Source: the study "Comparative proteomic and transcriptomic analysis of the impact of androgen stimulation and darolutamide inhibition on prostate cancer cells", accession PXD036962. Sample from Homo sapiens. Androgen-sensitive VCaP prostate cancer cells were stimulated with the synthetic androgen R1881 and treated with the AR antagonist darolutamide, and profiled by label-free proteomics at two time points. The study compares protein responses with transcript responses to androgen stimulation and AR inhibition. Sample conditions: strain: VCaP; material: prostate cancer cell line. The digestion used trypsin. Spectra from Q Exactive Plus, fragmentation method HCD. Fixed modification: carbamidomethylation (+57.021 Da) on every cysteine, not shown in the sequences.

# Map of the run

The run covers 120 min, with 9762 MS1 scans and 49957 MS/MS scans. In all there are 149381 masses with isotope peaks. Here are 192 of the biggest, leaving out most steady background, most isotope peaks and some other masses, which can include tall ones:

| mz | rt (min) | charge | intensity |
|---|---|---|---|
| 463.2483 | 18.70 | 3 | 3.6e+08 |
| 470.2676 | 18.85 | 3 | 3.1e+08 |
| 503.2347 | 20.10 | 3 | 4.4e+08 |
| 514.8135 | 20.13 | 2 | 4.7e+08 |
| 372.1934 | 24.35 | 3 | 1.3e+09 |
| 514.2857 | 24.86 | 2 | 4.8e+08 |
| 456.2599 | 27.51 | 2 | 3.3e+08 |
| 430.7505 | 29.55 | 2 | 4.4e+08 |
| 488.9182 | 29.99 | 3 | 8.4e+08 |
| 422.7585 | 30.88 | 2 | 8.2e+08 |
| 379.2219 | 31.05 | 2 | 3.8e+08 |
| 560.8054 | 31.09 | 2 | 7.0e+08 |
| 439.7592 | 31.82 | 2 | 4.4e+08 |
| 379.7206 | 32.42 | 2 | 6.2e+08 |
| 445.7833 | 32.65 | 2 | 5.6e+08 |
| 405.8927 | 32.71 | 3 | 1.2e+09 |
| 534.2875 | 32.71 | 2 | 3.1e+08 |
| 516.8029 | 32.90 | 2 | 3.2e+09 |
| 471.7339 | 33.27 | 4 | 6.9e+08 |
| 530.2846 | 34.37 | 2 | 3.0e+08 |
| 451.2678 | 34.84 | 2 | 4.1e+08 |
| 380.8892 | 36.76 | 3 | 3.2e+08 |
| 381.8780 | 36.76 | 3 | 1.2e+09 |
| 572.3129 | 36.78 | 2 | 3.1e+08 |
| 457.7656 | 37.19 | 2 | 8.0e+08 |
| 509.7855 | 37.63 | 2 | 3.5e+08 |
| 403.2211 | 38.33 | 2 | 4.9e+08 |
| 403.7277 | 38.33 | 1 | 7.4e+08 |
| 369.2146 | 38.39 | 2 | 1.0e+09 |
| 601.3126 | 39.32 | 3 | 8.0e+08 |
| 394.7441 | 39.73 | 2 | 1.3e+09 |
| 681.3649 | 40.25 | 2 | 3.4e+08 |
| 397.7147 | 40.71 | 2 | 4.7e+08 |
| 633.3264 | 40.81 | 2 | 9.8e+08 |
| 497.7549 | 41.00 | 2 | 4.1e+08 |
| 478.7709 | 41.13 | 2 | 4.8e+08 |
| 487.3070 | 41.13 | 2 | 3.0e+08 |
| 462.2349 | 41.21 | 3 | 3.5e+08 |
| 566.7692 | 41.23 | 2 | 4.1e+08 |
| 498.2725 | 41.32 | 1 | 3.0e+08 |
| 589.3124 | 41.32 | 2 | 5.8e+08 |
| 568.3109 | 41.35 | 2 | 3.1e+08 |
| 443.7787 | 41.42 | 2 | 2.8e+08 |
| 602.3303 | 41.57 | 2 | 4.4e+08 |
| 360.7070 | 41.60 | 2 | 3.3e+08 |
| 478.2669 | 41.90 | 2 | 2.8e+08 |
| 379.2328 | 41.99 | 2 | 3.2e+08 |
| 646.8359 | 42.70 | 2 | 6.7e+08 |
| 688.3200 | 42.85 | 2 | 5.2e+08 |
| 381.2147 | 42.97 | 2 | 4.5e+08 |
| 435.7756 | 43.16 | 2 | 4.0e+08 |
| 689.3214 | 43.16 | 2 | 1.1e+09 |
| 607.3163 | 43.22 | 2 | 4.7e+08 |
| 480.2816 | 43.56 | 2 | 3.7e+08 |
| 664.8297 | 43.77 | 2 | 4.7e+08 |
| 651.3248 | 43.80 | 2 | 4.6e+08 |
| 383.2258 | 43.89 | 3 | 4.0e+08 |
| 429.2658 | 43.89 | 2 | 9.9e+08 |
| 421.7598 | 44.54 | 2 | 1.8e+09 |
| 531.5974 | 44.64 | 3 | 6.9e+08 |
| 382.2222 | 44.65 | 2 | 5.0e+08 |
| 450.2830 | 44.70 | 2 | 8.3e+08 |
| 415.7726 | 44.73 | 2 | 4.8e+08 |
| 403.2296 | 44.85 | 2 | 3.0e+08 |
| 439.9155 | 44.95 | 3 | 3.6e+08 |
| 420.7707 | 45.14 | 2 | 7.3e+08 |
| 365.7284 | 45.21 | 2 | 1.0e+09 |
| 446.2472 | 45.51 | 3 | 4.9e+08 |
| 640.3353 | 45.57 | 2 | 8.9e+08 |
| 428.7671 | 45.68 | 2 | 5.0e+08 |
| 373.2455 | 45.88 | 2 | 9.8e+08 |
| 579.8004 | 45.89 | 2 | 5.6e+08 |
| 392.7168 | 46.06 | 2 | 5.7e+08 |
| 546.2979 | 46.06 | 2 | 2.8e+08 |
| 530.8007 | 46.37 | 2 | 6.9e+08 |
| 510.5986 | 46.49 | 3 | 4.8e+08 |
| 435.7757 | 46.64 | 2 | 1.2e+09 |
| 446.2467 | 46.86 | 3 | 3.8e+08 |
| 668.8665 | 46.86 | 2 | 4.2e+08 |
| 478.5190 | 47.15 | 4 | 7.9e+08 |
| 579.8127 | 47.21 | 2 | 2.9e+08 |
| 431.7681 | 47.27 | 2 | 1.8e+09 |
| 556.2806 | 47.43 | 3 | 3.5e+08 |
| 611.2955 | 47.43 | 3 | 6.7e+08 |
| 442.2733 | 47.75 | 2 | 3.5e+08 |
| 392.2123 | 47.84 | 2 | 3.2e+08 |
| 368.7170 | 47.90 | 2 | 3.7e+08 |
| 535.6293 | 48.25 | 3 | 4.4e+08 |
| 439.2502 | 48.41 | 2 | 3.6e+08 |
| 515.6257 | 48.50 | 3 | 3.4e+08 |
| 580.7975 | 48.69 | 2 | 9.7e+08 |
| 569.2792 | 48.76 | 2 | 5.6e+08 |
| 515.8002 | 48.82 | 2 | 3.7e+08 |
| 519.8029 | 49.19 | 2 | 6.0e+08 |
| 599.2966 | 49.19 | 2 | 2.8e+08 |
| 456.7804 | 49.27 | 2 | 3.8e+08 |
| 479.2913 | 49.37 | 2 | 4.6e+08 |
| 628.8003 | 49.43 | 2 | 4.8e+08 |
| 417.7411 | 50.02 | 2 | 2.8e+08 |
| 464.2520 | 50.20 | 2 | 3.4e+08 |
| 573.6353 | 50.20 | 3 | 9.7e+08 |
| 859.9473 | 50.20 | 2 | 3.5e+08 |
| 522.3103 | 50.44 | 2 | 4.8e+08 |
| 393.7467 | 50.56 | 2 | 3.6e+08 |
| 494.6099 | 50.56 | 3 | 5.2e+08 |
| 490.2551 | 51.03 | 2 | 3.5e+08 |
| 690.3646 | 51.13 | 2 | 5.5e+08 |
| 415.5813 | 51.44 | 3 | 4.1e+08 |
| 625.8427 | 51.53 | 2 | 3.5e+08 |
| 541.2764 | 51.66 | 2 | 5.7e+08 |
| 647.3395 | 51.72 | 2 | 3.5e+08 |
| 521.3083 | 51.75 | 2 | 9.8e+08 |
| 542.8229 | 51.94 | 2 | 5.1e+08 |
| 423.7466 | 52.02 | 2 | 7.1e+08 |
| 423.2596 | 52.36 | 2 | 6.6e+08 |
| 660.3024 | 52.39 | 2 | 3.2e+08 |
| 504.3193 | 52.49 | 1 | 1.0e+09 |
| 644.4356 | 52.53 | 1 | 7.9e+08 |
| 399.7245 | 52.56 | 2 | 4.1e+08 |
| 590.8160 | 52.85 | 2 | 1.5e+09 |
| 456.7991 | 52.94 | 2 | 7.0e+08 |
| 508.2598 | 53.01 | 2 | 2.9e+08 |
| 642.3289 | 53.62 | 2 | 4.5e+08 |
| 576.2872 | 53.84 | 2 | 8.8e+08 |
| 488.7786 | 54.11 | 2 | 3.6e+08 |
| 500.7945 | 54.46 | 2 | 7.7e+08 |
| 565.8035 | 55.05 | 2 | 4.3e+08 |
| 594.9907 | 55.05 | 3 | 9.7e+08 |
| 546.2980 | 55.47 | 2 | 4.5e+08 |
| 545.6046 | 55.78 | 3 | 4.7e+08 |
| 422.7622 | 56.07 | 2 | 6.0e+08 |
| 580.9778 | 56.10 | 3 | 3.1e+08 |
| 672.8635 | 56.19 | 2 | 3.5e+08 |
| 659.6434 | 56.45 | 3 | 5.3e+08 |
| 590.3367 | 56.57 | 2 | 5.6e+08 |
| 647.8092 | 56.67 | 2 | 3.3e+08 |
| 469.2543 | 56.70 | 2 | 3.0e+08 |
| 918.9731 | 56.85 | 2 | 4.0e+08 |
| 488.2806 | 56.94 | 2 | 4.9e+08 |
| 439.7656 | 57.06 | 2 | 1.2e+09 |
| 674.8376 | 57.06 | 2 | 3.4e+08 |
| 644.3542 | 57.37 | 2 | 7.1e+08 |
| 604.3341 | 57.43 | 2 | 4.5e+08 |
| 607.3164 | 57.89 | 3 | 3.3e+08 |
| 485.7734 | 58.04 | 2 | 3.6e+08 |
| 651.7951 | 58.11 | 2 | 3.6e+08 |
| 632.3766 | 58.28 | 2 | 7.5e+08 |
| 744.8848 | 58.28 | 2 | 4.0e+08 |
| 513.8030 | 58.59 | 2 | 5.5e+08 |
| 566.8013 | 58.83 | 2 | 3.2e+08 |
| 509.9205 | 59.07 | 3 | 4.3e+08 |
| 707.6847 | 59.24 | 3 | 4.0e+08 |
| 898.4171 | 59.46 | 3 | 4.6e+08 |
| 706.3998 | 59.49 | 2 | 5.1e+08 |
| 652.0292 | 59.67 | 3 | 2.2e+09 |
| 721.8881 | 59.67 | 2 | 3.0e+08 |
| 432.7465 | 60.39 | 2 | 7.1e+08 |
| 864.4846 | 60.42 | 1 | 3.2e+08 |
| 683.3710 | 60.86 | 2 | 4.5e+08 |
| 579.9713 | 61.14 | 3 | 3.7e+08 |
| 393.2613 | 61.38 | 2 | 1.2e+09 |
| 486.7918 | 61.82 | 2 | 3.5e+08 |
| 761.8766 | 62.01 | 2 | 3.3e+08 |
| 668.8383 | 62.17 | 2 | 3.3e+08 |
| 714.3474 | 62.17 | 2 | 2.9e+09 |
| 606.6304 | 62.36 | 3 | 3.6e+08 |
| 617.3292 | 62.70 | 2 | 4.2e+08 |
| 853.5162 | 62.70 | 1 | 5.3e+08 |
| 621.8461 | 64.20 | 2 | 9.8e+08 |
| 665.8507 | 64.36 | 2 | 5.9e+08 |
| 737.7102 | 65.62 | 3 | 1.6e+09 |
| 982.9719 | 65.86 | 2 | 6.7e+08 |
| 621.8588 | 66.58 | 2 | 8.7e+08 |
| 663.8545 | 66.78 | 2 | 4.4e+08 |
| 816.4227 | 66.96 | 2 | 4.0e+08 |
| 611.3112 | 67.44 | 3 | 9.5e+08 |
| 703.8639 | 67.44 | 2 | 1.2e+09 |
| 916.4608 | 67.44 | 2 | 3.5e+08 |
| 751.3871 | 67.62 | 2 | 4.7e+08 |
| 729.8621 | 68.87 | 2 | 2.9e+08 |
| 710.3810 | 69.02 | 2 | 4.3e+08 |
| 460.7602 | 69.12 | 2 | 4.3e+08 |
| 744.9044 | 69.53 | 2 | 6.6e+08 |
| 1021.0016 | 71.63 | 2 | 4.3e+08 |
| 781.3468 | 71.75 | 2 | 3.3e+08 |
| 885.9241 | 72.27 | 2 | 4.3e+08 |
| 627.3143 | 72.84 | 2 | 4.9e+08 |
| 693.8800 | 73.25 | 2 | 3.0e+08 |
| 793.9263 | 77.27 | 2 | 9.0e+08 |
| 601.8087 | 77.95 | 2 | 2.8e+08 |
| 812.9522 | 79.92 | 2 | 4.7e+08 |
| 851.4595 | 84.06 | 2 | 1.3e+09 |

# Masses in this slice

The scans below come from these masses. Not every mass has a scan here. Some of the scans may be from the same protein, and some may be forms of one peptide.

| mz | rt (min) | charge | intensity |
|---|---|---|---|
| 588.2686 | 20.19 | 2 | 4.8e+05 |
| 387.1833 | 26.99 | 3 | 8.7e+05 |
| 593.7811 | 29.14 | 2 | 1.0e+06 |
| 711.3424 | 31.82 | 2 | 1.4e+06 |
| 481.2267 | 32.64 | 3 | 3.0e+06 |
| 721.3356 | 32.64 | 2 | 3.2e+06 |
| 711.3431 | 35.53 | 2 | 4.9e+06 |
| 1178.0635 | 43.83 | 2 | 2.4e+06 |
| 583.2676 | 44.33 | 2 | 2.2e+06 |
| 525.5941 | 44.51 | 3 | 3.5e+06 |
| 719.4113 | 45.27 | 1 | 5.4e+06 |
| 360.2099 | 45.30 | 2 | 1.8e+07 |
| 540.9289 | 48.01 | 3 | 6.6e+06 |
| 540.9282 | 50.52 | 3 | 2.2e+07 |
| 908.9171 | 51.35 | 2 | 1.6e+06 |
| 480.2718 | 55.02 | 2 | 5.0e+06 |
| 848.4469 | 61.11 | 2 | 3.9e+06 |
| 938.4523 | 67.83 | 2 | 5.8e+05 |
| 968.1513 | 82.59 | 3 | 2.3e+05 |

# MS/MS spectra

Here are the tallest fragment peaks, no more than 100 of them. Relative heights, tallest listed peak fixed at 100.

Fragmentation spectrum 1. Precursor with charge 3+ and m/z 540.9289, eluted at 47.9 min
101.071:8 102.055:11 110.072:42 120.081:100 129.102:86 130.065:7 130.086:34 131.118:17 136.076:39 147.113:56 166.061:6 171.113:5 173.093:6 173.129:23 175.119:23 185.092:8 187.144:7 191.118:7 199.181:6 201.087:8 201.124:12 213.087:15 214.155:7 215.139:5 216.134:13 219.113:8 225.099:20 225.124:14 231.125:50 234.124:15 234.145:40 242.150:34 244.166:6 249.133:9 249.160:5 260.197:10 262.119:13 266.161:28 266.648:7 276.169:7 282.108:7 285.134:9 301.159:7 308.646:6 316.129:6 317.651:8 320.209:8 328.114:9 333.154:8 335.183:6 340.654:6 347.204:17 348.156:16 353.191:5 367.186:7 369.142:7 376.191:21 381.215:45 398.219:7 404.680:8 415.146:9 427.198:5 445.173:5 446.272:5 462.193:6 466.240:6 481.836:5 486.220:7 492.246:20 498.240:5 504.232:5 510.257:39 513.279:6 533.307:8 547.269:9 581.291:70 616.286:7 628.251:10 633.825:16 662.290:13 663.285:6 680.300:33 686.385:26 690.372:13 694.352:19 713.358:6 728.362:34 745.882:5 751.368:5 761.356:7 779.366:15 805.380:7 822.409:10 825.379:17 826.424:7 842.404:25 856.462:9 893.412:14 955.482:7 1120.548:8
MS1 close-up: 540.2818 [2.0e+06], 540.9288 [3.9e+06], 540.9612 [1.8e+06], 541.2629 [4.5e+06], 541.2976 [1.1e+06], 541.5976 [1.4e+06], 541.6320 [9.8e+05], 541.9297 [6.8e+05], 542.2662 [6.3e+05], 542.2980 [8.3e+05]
Proposed peptide: KHPDSS(fo)VNFAEFSK (0.60); KHPDS(fo)SVNFAEFSK (0.30); something unlisted (0.10)
Peak labels for the leading candidate: immonium E = 102.055, immonium H = 110.072, immonium F = 120.081, y1-H2O = 129.102, y1-NH3 = 130.086, y1 = 147.113, internal AE-CO = 173.093, internal PD-CO = 185.092, internal FA-CO = 191.118, internal AE = 201.087, internal PD = 213.087, y2-H2O = 216.134, internal FA = 219.113, internal NF-CO = 234.124, y2 = 234.145, b2-NH3 = 249.133, internal NF = 262.119, b2 = 266.161, internal NFA = 333.154, b6++ = 340.654, internal FAE = 348.156, y3 = 381.215, internal PDSS(fo) = 415.146, y4-H2O = 492.246, y4 = 510.257, y5 = 581.291, b6-H2O = 662.290, b6 = 680.300, y6 = 728.362, b7-H2O = 761.356, b7 = 779.366, y7-NH3 = 825.379, y7 = 842.404, b8 = 893.412

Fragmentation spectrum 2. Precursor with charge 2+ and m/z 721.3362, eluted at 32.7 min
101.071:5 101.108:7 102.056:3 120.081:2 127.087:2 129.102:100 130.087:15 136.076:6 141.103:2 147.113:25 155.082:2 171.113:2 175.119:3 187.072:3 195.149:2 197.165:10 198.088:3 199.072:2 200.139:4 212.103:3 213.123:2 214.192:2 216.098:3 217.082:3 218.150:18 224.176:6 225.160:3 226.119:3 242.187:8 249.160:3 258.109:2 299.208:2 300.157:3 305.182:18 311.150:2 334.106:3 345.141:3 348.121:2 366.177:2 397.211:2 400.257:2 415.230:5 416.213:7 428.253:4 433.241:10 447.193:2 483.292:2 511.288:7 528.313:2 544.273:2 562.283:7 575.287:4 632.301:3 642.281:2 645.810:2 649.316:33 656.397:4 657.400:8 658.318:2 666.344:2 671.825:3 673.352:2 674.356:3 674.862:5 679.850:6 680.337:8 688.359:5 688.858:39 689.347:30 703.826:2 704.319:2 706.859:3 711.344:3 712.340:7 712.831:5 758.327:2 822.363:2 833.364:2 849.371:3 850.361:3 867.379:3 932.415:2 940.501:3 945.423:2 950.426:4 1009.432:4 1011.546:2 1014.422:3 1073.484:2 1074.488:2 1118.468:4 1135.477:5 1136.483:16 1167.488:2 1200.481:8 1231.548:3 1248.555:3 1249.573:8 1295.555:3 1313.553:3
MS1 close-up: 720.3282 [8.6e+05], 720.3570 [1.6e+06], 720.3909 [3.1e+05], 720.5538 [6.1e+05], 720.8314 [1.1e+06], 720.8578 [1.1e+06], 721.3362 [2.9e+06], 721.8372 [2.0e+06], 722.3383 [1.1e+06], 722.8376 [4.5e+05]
Proposed peptide: KLGEM(ox)W(diox)SEQSAK (0.90)
Peak labels: immonium Q = 101.071, a1 = 101.108, immonium E = 102.056, y1-H2O = 129.102, y1-NH3 = 130.087, y1 = 147.113, y2-H2O = 200.139, a2 = 214.192, y2 = 218.150, b2-H2O = 224.176, b2-NH3 = 225.160, b2 = 242.187, b3 = 299.208, internal LGE = 300.157, y3 = 305.182, internal GEM(ox) = 334.106, internal SEQ = 345.141, a4 = 400.257, y4-H2O = 415.230, y4-NH3 = 416.213, b4 = 428.253, y4 = 433.241, internal LGEM(ox) = 447.193, b5-CH4SO = 511.288, y5-H2O = 544.273, y5 = 562.283, b5 = 575.287, y6 = 649.316, y7-H2O = 849.371, y7-NH3 = 850.361, y7 = 867.379, y8-CH4SO = 950.426, b8 = 1009.432, y8 = 1014.422, b9-CH4SO = 1073.484, b9-CH4SO iso1 = 1074.488, y10-CH4SO = 1136.483, y10 = 1200.481, y11-CH4SO = 1249.573, b11 = 1295.555

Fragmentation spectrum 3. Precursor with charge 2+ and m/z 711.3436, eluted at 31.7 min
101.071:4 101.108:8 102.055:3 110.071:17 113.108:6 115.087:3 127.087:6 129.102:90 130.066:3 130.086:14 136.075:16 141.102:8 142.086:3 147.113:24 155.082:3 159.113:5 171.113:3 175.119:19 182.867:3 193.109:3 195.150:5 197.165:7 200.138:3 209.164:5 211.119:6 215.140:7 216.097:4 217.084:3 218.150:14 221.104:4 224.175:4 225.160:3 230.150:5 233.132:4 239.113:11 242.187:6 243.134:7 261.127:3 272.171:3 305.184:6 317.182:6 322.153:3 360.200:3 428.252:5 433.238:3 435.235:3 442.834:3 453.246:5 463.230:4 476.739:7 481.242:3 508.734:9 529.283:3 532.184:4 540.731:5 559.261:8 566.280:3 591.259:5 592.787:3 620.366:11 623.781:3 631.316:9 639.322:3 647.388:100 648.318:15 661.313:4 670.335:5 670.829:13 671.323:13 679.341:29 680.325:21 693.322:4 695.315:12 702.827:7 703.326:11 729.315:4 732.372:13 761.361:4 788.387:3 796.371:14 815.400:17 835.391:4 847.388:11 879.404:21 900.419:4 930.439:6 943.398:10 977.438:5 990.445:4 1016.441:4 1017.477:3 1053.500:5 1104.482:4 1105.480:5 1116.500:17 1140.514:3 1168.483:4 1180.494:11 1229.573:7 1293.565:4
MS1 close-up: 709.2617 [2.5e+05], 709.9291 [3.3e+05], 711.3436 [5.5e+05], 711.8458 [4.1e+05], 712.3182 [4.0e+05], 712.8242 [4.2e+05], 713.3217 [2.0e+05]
Proposed peptide: unknown

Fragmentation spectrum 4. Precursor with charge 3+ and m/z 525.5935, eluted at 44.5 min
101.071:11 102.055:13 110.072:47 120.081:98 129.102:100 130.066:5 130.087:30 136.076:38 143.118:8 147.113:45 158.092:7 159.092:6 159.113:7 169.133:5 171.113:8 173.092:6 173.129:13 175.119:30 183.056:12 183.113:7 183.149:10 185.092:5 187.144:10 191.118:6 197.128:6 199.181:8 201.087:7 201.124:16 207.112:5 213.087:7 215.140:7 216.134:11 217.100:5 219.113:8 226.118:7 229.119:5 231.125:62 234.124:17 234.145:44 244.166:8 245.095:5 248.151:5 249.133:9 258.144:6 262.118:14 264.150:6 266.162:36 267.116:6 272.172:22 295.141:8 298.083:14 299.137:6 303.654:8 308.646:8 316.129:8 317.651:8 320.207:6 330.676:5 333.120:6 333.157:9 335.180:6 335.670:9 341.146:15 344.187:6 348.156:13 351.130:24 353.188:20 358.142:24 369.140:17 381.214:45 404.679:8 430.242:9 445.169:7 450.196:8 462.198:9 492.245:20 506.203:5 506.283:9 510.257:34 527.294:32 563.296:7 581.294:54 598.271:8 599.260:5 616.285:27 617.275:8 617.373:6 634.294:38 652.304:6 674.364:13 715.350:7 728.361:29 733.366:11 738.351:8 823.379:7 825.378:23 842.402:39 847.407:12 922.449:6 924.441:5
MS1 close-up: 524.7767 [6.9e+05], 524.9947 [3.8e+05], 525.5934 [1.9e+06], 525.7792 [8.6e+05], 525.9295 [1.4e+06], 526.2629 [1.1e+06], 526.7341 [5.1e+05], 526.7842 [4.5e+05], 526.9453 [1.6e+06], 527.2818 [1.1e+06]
Proposed peptide: KHPD(-h2o)SSVNFAEFSK (0.65); KHPDSS(-h2o)VNFAEFSK (0.10); KHPDS(-h2o)SVNFAEFSK (0.10)
Peak labels for the leading candidate: immonium E = 102.055, immonium H = 110.072, immonium F = 120.081, y1-H2O = 129.102, y1-NH3 = 130.087, y1 = 147.113, internal AE-CO = 173.092, internal FA-CO = 191.118, internal AE = 201.087, y2-H2O = 216.134, internal FA = 219.113, internal NF-CO = 234.124, y2 = 234.145, b2-H2O = 248.151, b2-NH3 = 249.133, internal NF = 262.118, b2 = 266.162, b6-H2O++ = 308.646, b6++ = 317.651, internal NFA = 333.157, internal FAE = 348.156, internal PD(-h2o)SS = 369.140, y3 = 381.214, internal NFAE = 462.198, y4-H2O = 492.245, y4 = 510.257, y5 = 581.294, y11-NH3++ = 598.271, b6-H2O = 616.285, b6 = 634.294, b7-H2O = 715.350, y6 = 728.361, b7 = 733.366, y7-NH3 = 825.378, y7 = 842.402, b8 = 847.407, y8-NH3 = 924.441

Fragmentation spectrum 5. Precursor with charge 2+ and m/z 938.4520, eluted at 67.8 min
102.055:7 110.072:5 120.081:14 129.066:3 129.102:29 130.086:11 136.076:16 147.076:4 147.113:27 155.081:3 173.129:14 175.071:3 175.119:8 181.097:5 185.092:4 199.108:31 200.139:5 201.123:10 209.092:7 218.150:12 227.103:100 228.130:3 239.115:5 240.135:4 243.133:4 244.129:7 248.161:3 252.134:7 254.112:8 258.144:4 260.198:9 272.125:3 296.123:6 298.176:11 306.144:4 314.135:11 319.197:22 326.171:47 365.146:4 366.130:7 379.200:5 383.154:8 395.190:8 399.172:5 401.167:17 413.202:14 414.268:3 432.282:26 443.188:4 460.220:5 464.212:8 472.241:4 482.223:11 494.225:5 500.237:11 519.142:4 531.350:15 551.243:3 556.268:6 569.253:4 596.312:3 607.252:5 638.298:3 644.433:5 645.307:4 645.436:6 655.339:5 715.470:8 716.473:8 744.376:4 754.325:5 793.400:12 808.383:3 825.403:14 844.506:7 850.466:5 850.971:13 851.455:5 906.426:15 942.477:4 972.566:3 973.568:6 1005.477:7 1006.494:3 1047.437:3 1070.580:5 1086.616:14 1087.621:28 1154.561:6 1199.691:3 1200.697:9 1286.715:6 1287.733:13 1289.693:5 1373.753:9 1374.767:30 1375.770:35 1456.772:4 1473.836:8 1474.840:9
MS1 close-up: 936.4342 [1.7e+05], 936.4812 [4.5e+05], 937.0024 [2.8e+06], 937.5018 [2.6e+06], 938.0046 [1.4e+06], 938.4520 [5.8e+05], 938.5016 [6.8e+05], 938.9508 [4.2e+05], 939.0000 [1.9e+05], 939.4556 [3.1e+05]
Proposed peptide: EPPPGM(ox)FVVPDTVDMTK (0.90)
Peak labels: a1 = 102.055, immonium F = 120.081, y1-H2O = 129.102, y1-NH3 = 130.086, y1 = 147.113, a2 = 199.108, b2-H2O = 209.092, b2 = 227.103, y2 = 248.161, internal PPG = 252.134, internal PDT-H2O = 296.123, b3-H2O = 306.144, internal PDT = 314.135, y3 = 379.200, internal PPGM(ox) = 399.172, internal VPDT = 413.202, b5-H2O = 460.220, y4 = 494.225, b6-H2O = 607.252, internal PPGM(ox)FV = 645.307, b7-H2O = 754.325, y15-CH4SO++ = 793.400, y15++ = 825.403, y8 = 906.426, y9 = 1005.477

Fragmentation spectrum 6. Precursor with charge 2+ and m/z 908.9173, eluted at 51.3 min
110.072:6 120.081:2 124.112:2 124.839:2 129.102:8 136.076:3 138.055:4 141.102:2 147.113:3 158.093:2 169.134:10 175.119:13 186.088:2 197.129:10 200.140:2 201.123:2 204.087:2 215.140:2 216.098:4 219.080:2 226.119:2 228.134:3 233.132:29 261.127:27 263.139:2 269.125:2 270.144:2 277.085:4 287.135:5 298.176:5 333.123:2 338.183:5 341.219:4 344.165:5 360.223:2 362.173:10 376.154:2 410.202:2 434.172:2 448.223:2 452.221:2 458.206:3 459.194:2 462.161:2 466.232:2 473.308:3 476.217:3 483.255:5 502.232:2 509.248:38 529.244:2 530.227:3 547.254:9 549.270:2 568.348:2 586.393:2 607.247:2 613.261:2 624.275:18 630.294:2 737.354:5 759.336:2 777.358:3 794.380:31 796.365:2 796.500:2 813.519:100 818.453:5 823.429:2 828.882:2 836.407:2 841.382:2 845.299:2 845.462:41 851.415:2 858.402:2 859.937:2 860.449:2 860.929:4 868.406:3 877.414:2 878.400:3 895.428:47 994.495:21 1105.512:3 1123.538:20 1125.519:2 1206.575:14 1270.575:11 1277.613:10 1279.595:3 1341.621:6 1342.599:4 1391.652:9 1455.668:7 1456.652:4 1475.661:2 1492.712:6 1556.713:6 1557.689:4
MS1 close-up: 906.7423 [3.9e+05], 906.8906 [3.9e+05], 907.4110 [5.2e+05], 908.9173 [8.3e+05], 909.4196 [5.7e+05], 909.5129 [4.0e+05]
Proposed peptide: M(ox)LTNAM(ox)EVTGLDGNYR (0.99)
Peak labels: immonium Y = 136.076, y1-NH3 = 158.093, y1 = 175.119, internal NA = 186.088, b2-CH4SO = 197.129, internal VT = 201.123, internal LT = 215.140, internal TN = 216.098, internal AM(ox) = 219.080, a2 = 233.132, b2 = 261.127, internal TNA-H2O = 269.125, internal M(ox)E = 277.085, internal TNA = 287.135, b3-CH4SO = 298.176, internal NAM(ox) = 333.123, y2 = 338.183, b3-H2O = 344.165, b3 = 362.173, internal M(ox)EV = 376.154, internal TNAM(ox) = 434.172, y8++ = 448.223, y3 = 452.221, b4-H2O = 458.206, b4-NH3 = 459.194, b4 = 476.217, b5-CH4SO = 483.255, y4 = 509.248, b5-H2O = 529.244, b5-NH3 = 530.227, b5 = 547.254, y5-NH3 = 607.247, y5 = 624.275, b6-CH4SO = 630.294, y6 = 737.354, b7-CH4SO = 759.336, y7-NH3 = 777.358, y7 = 794.380, b8-CH4SO = 858.402, y8-H2O = 877.414, y8-NH3 = 878.400, y8 = 895.428, y9 = 994.495, y10 = 1123.538, y11-CH4SO = 1206.575, y11 = 1270.575, y12-CH4SO = 1277.613, y12 = 1341.621, y13-CH4SO = 1391.652, y13 = 1455.668, y14-CH4SO = 1492.712, y14 = 1556.713

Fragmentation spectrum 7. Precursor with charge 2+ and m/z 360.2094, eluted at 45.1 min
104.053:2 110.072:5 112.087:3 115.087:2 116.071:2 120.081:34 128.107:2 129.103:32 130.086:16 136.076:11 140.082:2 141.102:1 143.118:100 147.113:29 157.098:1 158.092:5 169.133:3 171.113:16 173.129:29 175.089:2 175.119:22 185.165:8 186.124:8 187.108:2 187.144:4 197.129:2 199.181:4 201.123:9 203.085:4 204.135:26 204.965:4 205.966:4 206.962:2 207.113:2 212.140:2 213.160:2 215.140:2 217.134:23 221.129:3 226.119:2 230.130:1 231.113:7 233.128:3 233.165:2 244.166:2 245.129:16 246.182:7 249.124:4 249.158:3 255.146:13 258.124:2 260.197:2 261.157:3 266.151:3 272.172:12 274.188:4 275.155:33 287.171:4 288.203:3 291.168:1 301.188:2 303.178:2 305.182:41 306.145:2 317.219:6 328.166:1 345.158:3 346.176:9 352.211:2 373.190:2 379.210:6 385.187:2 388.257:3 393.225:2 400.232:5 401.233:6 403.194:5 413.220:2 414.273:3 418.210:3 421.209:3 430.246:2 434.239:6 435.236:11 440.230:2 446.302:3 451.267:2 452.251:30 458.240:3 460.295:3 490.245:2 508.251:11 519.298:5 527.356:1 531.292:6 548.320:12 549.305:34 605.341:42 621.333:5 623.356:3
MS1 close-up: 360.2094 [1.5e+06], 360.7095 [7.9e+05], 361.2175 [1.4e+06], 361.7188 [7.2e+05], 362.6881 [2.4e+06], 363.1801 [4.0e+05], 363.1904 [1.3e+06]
Proposed peptide: SLMAIGK (0.90); GIPFTGK (0.05)
Peak labels for the leading candidate: immonium M = 104.053, y1-H2O = 129.103, y1-NH3 = 130.086, y1 = 147.113, a2 = 173.129, y2-H2O = 186.124, y2-NH3 = 187.108, b2 = 201.123, y2 = 204.135, y3 = 317.219, b4-H2O = 385.187, y4 = 388.257, y5 = 519.298

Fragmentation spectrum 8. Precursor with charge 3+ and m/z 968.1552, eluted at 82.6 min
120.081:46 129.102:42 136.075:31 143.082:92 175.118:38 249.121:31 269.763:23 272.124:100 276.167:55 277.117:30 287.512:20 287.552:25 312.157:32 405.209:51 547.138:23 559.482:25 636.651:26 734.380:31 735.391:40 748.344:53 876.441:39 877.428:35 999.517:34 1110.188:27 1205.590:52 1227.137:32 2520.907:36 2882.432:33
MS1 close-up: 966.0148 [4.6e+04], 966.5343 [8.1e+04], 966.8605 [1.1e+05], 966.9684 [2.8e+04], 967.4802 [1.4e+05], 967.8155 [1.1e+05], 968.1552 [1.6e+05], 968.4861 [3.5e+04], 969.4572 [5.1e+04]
Proposed peptide: AAELEM(ox)ELNEHSLVIDTLKEVDETR as its M+2 isotope (0.90)
Peak labels: b2 = 143.082, y1 = 175.118, b3 = 272.124, y2 = 276.167, y3 = 405.209, y6 = 748.344, y7 = 876.441, y17++ = 999.517, y10 = 1205.590

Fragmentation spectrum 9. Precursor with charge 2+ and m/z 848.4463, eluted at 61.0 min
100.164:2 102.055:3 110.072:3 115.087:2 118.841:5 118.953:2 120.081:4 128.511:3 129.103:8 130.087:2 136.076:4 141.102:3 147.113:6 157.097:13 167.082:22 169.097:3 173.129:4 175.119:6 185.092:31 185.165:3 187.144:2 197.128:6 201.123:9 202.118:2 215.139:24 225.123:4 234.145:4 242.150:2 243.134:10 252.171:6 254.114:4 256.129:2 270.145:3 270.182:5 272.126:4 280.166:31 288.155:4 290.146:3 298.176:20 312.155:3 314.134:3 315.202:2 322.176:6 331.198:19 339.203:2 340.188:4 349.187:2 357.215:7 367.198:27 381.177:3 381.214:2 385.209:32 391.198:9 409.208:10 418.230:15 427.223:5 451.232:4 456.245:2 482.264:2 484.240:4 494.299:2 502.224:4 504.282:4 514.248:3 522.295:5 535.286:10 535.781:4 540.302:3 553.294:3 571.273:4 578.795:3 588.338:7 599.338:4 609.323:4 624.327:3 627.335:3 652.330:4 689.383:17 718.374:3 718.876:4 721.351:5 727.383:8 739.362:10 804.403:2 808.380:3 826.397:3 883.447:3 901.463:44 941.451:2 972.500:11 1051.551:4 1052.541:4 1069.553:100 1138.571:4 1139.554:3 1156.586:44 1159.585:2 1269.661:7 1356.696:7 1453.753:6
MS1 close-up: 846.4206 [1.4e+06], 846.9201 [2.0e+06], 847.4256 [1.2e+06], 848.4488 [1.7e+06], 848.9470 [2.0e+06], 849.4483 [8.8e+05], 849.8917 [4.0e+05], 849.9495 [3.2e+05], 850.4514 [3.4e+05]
Proposed peptide: ELPSLSPAPDTGLSPSK (0.99)
Peak labels: a1 = 102.055, y1-H2O = 129.103, y1-NH3 = 130.087, internal PA-CO = 141.102, y1 = 147.113, internal PS-CO = 157.097, internal PS-H2O = 167.082, internal PA = 169.097, internal SL-CO = 173.129, internal PS = 185.092, internal SL = 201.123, a2 = 215.139, b2-H2O = 225.123, y2 = 234.145, b2 = 243.134, internal SPS-H2O = 254.114, internal SPA = 256.129, internal SLS-H2O = 270.145, internal SPS = 272.126, internal LPS-H2O = 280.166, internal SLS = 288.155, internal LPS = 298.176, internal PDT = 314.134, b3-H2O = 322.176, y3 = 331.198, b3 = 340.188, internal PAPD = 381.177, internal PSLS = 385.209, b4-H2O = 409.208, y4 = 418.230, b4 = 427.223, y9++ = 451.232, internal PSLSP = 482.264, internal PDTGL = 484.240, b5-H2O = 522.295, y11++ = 535.286, b5 = 540.302, internal PDTGLS = 571.273, y12++ = 578.795, y6 = 588.338, a6 = 599.338, b6-H2O = 609.323, b6 = 627.335, y7 = 689.383, y15-H2O++ = 718.374, y15-H2O++ iso1 = 718.876, y15++ = 727.383, y8 = 804.403, y9-H2O = 883.447, y9 = 901.463, y10 = 972.500, y11-H2O = 1051.551, y11 = 1069.553, y12-H2O = 1138.571, y12-NH3 = 1139.554, y12 = 1156.586, y13 = 1269.661, y14 = 1356.696, y15 = 1453.753

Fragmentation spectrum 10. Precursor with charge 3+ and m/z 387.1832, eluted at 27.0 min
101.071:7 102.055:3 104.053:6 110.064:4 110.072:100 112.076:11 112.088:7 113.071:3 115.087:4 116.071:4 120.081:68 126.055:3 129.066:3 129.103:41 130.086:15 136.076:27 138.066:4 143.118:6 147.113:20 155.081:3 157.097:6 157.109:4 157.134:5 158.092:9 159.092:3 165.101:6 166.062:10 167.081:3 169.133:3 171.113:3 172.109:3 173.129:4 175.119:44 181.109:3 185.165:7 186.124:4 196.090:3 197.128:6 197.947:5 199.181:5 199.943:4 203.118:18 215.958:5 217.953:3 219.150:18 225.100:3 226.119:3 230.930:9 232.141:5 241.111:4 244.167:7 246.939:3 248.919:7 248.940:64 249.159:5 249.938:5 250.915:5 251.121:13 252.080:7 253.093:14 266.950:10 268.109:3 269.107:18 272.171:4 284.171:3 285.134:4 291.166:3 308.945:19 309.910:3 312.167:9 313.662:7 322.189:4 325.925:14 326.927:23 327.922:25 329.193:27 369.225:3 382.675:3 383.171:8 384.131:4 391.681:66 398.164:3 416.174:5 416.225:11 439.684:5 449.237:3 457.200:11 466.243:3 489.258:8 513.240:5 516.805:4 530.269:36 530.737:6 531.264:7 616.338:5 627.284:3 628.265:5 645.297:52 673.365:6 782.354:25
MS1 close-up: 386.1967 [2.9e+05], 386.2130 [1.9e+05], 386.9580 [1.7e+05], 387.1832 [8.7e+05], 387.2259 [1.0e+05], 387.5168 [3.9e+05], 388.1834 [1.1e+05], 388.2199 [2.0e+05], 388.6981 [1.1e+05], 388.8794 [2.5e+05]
Proposed peptide: VFMHDNSPGR (0.99)
Peak labels: immonium M = 104.053, immonium H = 110.072, immonium R-NH3 = 112.088, immonium F = 120.081, internal PG = 155.081, y1-H2O = 157.109, y1-NH3 = 158.092, y3++ = 165.101, y1 = 175.119, a2 = 219.150, internal HD-CO = 225.100, y2 = 232.141, internal MH-CO = 241.111, internal HD = 253.093, internal MH = 269.107, y3-NH3 = 312.167, y3 = 329.193, y7-H2O++ = 382.675, y7-NH3++ = 383.171, internal MHD = 384.131, y7++ = 391.681, b7++ = 416.174, y4 = 416.225, y8++ = 457.200, y5-NH3 = 513.240, y5 = 530.269, y9++ = 530.737, y6-H2O = 627.284, y6-NH3 = 628.265, y6 = 645.297, y7 = 782.354

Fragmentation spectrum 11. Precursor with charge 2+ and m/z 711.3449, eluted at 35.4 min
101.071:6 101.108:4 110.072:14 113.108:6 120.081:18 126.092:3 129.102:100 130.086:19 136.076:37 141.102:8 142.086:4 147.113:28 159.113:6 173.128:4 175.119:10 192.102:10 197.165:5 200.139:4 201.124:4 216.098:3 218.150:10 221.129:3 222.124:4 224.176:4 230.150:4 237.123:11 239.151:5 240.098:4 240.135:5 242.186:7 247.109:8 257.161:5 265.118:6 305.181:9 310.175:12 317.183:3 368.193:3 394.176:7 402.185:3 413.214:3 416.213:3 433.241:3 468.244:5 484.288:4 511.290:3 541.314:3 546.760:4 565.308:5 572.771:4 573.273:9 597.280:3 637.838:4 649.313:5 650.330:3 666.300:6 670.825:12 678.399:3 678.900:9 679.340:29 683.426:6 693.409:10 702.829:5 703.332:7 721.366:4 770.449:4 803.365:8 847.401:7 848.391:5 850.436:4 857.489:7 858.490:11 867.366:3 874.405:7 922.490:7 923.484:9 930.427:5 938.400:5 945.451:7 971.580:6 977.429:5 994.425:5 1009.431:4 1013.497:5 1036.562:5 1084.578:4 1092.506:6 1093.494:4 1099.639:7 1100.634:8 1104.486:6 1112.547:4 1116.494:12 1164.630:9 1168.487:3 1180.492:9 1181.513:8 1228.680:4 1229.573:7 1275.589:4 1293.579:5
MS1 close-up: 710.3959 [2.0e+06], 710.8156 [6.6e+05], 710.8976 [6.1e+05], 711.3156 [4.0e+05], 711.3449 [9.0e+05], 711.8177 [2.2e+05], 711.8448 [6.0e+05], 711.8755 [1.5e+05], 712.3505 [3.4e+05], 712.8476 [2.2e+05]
Proposed peptide: KLGEMWS(fo)EQSAK (0.35); something unlisted (0.65)
Peak labels: immonium Q = 101.071, a1 = 101.108, y1-H2O = 129.102, y1-NH3 = 130.086, y1 = 147.113, y2-H2O = 200.139, y2-NH3 = 201.124, y2 = 218.150, b2-H2O = 224.176, b2 = 242.186, y3 = 305.181, y4-NH3 = 416.213, y4 = 433.241, prec-NH3++ = 702.829, prec-NH3++ iso1 = 703.332, y8 = 994.425, y10 = 1180.492, y11 = 1293.579

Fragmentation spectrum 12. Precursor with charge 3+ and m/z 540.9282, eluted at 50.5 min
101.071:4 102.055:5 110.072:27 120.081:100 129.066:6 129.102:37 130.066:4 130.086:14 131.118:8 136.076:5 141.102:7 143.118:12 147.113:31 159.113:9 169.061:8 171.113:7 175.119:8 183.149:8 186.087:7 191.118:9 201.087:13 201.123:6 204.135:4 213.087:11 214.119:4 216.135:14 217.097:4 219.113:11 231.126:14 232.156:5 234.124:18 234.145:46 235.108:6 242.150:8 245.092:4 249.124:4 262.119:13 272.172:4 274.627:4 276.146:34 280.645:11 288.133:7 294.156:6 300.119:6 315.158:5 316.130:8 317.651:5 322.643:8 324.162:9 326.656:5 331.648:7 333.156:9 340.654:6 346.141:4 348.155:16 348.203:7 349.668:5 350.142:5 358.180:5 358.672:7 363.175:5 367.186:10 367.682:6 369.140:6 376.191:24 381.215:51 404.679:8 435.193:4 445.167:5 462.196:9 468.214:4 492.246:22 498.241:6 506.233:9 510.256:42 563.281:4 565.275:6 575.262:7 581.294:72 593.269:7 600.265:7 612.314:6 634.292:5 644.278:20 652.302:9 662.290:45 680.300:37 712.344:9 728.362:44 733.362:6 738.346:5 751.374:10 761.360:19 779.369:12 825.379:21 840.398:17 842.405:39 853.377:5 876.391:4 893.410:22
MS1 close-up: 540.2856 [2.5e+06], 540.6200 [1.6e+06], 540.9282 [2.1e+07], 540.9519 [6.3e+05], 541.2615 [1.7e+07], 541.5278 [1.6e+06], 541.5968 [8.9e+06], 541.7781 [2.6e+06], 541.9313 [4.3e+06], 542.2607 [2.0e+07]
Proposed peptide: (fo)-KHPDSSVNFAEFSK (0.70); K(fo)HPDSSVNFAEFSK (0.15)
Peak labels for the leading candidate: immonium E = 102.055, immonium H = 110.072, immonium F = 120.081, a1 = 129.102, y1-NH3 = 130.086, y1 = 147.113, internal FA-CO = 191.118, internal AE = 201.087, internal PD = 213.087, internal VN = 214.119, y2-H2O = 216.135, internal FS-H2O = 217.097, internal FA = 219.113, internal NF-CO = 234.124, y2 = 234.145, internal FS = 235.108, internal NF = 262.119, b2-H2O = 276.146, b5-H2O++ = 288.133, b2 = 294.156, internal PDS = 300.119, b6-H2O++ = 331.648, internal NFA = 333.156, b6++ = 340.654, internal FAE = 348.155, y3 = 381.215, internal NFAE = 462.196, y4-H2O = 492.246, b4 = 506.233, y4 = 510.256, y5-H2O = 563.281, a5 = 565.275, b5-H2O = 575.262, y5 = 581.294, b5 = 593.269, internal PDSSVN = 600.265, a6 = 652.302, b6-H2O = 662.290, b6 = 680.300, y6 = 728.362, a7 = 751.374, b7-H2O = 761.360, b7 = 779.369, y7-NH3 = 825.379, y7 = 842.405, b8-NH3 = 876.391, b8 = 893.410

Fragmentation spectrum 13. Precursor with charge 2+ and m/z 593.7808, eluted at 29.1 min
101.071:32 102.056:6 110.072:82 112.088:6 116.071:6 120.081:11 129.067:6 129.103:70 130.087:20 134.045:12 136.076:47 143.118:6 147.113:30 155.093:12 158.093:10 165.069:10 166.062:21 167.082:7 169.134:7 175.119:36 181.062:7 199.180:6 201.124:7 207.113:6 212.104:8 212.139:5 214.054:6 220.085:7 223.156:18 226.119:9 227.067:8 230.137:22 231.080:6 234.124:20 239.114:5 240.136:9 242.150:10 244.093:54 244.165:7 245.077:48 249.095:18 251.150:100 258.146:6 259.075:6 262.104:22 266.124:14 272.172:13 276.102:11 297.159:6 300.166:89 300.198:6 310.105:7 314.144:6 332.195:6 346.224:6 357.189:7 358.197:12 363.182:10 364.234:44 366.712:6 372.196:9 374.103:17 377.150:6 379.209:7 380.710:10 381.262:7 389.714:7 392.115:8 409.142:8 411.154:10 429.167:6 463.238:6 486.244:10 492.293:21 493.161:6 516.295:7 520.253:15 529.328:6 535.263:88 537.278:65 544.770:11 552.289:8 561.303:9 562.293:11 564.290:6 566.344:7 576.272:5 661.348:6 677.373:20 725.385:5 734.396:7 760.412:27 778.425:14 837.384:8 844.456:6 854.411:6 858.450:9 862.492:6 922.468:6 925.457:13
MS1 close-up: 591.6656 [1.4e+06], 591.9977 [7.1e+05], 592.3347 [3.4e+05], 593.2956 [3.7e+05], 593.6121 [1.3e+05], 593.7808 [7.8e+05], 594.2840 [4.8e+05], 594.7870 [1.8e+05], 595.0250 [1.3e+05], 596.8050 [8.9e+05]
Proposed peptide: LHLQGQTM(ox)QD (0.99)
Peak labels: immonium Q = 101.071, immonium H = 110.072, y1 = 134.045, a2 = 223.156, y2-H2O = 244.093, y2-NH3 = 245.077, b2 = 251.150, y2 = 262.104, internal QGQ = 314.144, b3-H2O = 346.224, b3 = 364.234, internal QTM(ox) = 377.150, internal HLQ = 379.209, b7-H2O++ = 380.710, b7++ = 389.714, y3-NH3 = 392.115, y3 = 409.142, b4 = 492.293, y4-NH3 = 493.161, b6 = 677.373, b7-H2O = 760.412, b7 = 778.425, b8 = 925.457

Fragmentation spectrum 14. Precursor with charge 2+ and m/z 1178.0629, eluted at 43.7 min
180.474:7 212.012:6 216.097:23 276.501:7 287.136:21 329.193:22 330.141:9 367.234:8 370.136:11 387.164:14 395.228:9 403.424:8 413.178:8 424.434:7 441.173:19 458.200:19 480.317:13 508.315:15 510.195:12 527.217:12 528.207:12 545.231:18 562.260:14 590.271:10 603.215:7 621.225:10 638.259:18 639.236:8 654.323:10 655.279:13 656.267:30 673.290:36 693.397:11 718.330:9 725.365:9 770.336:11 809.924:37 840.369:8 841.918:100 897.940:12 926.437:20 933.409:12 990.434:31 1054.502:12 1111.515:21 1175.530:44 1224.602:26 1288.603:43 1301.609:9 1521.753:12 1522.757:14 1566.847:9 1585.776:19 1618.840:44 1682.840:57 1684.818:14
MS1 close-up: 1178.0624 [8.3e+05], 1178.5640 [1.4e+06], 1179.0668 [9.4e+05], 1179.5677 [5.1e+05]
Proposed peptide: SQASGNQPPSILGQGGSAQNM(ox)GPR (0.99)
Peak labels: b2 = 216.097, b3 = 287.136, y3 = 329.193, internal ASGN = 330.141, internal SGNQ = 387.164, internal PPSI = 395.228, b5-H2O = 413.178, internal PPSIL = 508.315, b6-H2O = 527.217, b6-NH3 = 528.207, b6 = 545.231, y5 = 590.271, b7-H2O = 655.279, b7-NH3 = 656.267, b7 = 673.290, y6 = 718.330, y7-CH4SO = 725.365, b8 = 770.336, y17-CH4SO++ = 809.924, y17++ = 841.918, y10-CH4SO = 926.437, y9 = 933.409, y10 = 990.434, y11-CH4SO = 1054.502, y12 = 1175.530, y13-CH4SO = 1224.602, y13 = 1288.603, y16 = 1585.776, y17 = 1682.840

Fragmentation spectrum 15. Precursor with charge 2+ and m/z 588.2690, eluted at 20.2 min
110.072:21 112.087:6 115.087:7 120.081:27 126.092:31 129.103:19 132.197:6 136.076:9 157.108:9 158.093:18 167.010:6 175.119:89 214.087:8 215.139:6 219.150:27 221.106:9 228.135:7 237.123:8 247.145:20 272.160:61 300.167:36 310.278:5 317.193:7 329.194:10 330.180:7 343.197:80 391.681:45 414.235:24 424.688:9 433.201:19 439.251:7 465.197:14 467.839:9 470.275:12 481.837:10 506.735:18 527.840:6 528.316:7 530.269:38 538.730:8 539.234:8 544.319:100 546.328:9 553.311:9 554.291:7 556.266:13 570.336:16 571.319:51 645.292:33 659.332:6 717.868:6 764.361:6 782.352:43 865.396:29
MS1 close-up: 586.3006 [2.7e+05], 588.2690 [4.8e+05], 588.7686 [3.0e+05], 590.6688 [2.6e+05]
Relative to scan 10, the neutral mass is about 16.00 Da heavier. Recurring here: scan 10's y1, y3, y5, y6, y7 and y7++. Shifted by that mass, divided by the ion's charge: that scan's y8++ to 465.197, y9++ to 538.730.
Proposed peptide: VFM(ox)HDNSPGR (0.99)
Peak labels: immonium H = 110.072, immonium R-NH3 = 112.087, immonium F = 120.081, y1-H2O = 157.108, y1-NH3 = 158.093, y1 = 175.119, a2 = 219.150, b2 = 247.145, y3 = 329.194, b3-CH4SO = 330.180, y7++ = 391.681, y8-CH4SO++ = 433.201, y8++ = 465.197, y9-CH4SO++ = 506.735, y5 = 530.269, y9++ = 538.730, y9++ iso1 = 539.234, prec-CH4SO++ = 556.266, y6 = 645.292, y7 = 782.352, y8-CH4SO = 865.396

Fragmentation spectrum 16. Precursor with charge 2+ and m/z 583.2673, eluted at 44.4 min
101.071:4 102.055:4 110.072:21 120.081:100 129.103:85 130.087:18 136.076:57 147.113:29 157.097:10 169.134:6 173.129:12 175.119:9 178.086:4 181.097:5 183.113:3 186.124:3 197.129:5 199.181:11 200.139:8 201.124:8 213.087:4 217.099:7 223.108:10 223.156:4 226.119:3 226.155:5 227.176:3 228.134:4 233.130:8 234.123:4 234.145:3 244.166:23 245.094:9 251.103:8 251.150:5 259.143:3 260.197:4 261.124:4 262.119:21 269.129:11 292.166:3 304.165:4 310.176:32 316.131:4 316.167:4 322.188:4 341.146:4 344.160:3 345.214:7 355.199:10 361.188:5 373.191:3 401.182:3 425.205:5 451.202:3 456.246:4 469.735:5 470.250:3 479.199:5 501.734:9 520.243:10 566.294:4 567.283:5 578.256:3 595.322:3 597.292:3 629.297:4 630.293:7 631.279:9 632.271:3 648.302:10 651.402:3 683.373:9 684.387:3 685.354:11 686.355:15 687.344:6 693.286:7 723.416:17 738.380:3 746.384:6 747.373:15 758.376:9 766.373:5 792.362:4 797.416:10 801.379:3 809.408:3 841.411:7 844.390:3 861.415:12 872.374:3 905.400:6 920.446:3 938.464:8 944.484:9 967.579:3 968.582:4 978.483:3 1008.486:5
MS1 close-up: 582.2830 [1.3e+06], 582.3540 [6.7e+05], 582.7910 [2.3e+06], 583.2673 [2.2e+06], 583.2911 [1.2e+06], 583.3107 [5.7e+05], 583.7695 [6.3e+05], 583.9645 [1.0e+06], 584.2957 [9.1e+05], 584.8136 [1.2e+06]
Proposed peptide: YPM(ox)AYVDYK (0.99)
Peak labels: y1-H2O = 129.103, y1-NH3 = 130.087, immonium Y = 136.076, y1 = 147.113, a2 = 233.130, b2 = 261.124, y2-H2O = 292.166, y2 = 310.176, internal PM(ox)A = 316.131, b3-CH4SO = 344.160, y3 = 425.205, a4 = 451.202, y8-CH4SO++ = 469.735, b4 = 479.199, y8++ = 501.734, y5 = 687.344, y6 = 758.376, b7-CH4SO = 792.362, y7-CH4SO = 841.411, y7 = 905.400, y8-CH4SO = 938.464
Another precursor seems to contribute: GVFNVQM(ox)EPK [z=2] - b2 = 157.097, y2 = 244.166, b3 = 304.165, y4 = 520.243, y5 = 648.302, y6 = 747.373, y7 = 861.415, y8 = 1008.486

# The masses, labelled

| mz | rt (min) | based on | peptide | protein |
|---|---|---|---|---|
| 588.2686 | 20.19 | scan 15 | VFM(ox)HDNSPGR | MTOR |
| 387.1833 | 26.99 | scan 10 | VFMHDNSPGR | MTOR |
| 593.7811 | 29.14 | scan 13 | LHLQGQTM(ox)QD | UBE2Z |
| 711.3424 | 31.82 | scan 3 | no label | - |
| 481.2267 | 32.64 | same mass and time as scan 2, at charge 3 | KLGEM(ox)W(diox)SEQSAK | HMGB2 |
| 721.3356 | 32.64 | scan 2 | KLGEM(ox)W(diox)SEQSAK | HMGB2 |
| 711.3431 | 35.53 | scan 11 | KLGEMWS(fo)EQSAK (only a guess) | HMGB2, if the peptide is right |
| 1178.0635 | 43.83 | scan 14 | SQASGNQPPSILGQGGSAQNM(ox)GPR | NCOA5 |
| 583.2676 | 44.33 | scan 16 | YPM(ox)AYVDYK | TOMM34 |
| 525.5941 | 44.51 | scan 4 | KHPD(-h2o)SSVNFAEFSK (site uncertain) | HMGB2 |
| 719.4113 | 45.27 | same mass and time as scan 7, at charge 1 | SLMAIGK | PI4KB |
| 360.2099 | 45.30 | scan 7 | SLMAIGK | PI4KB |
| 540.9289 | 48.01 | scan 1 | KHPDSS(fo)VNFAEFSK (site uncertain) | HMGB2 |
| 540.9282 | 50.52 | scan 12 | (fo)-KHPDSSVNFAEFSK (site uncertain) | HMGB2 |
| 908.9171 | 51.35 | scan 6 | M(ox)LTNAM(ox)EVTGLDGNYR | MTOR |
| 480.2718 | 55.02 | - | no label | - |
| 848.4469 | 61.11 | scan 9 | ELPSLSPAPDTGLSPSK | PI4KB |
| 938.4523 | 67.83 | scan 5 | EPPPGM(ox)FVVPDTVDMTK | UBE2Z |
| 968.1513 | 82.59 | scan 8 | AAELEM(ox)ELNEHSLVIDTLKEVDETR as its M+2 isotope | PFDN2 |

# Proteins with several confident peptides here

- Scans 1, 2, 4 and 12: 2 peptides of High mobility group protein B2 (HMGB2, P26583). These scans cover residues 30-43 and 128-139 of its 209 residues. Scan 11 may belong here too.
- Scans 5 and 13: 2 peptides of Ubiquitin-conjugating enzyme E2 Z (UBE2Z, Q9H832). These scans cover residues 114-130 and 290-299 of its 354 residues.
- Scans 6, 10 and 15: 2 peptides of Serine/threonine-protein kinase mTOR (MTOR, P42345). These scans cover residues 1081-1090 and 2382-2397 of its 2549 residues.
- Scans 7 and 9: 2 peptides of Phosphatidylinositol 4-kinase beta (PI4KB, Q9UBF8). These scans cover residues 253-269 and 331-337 of its 816 residues.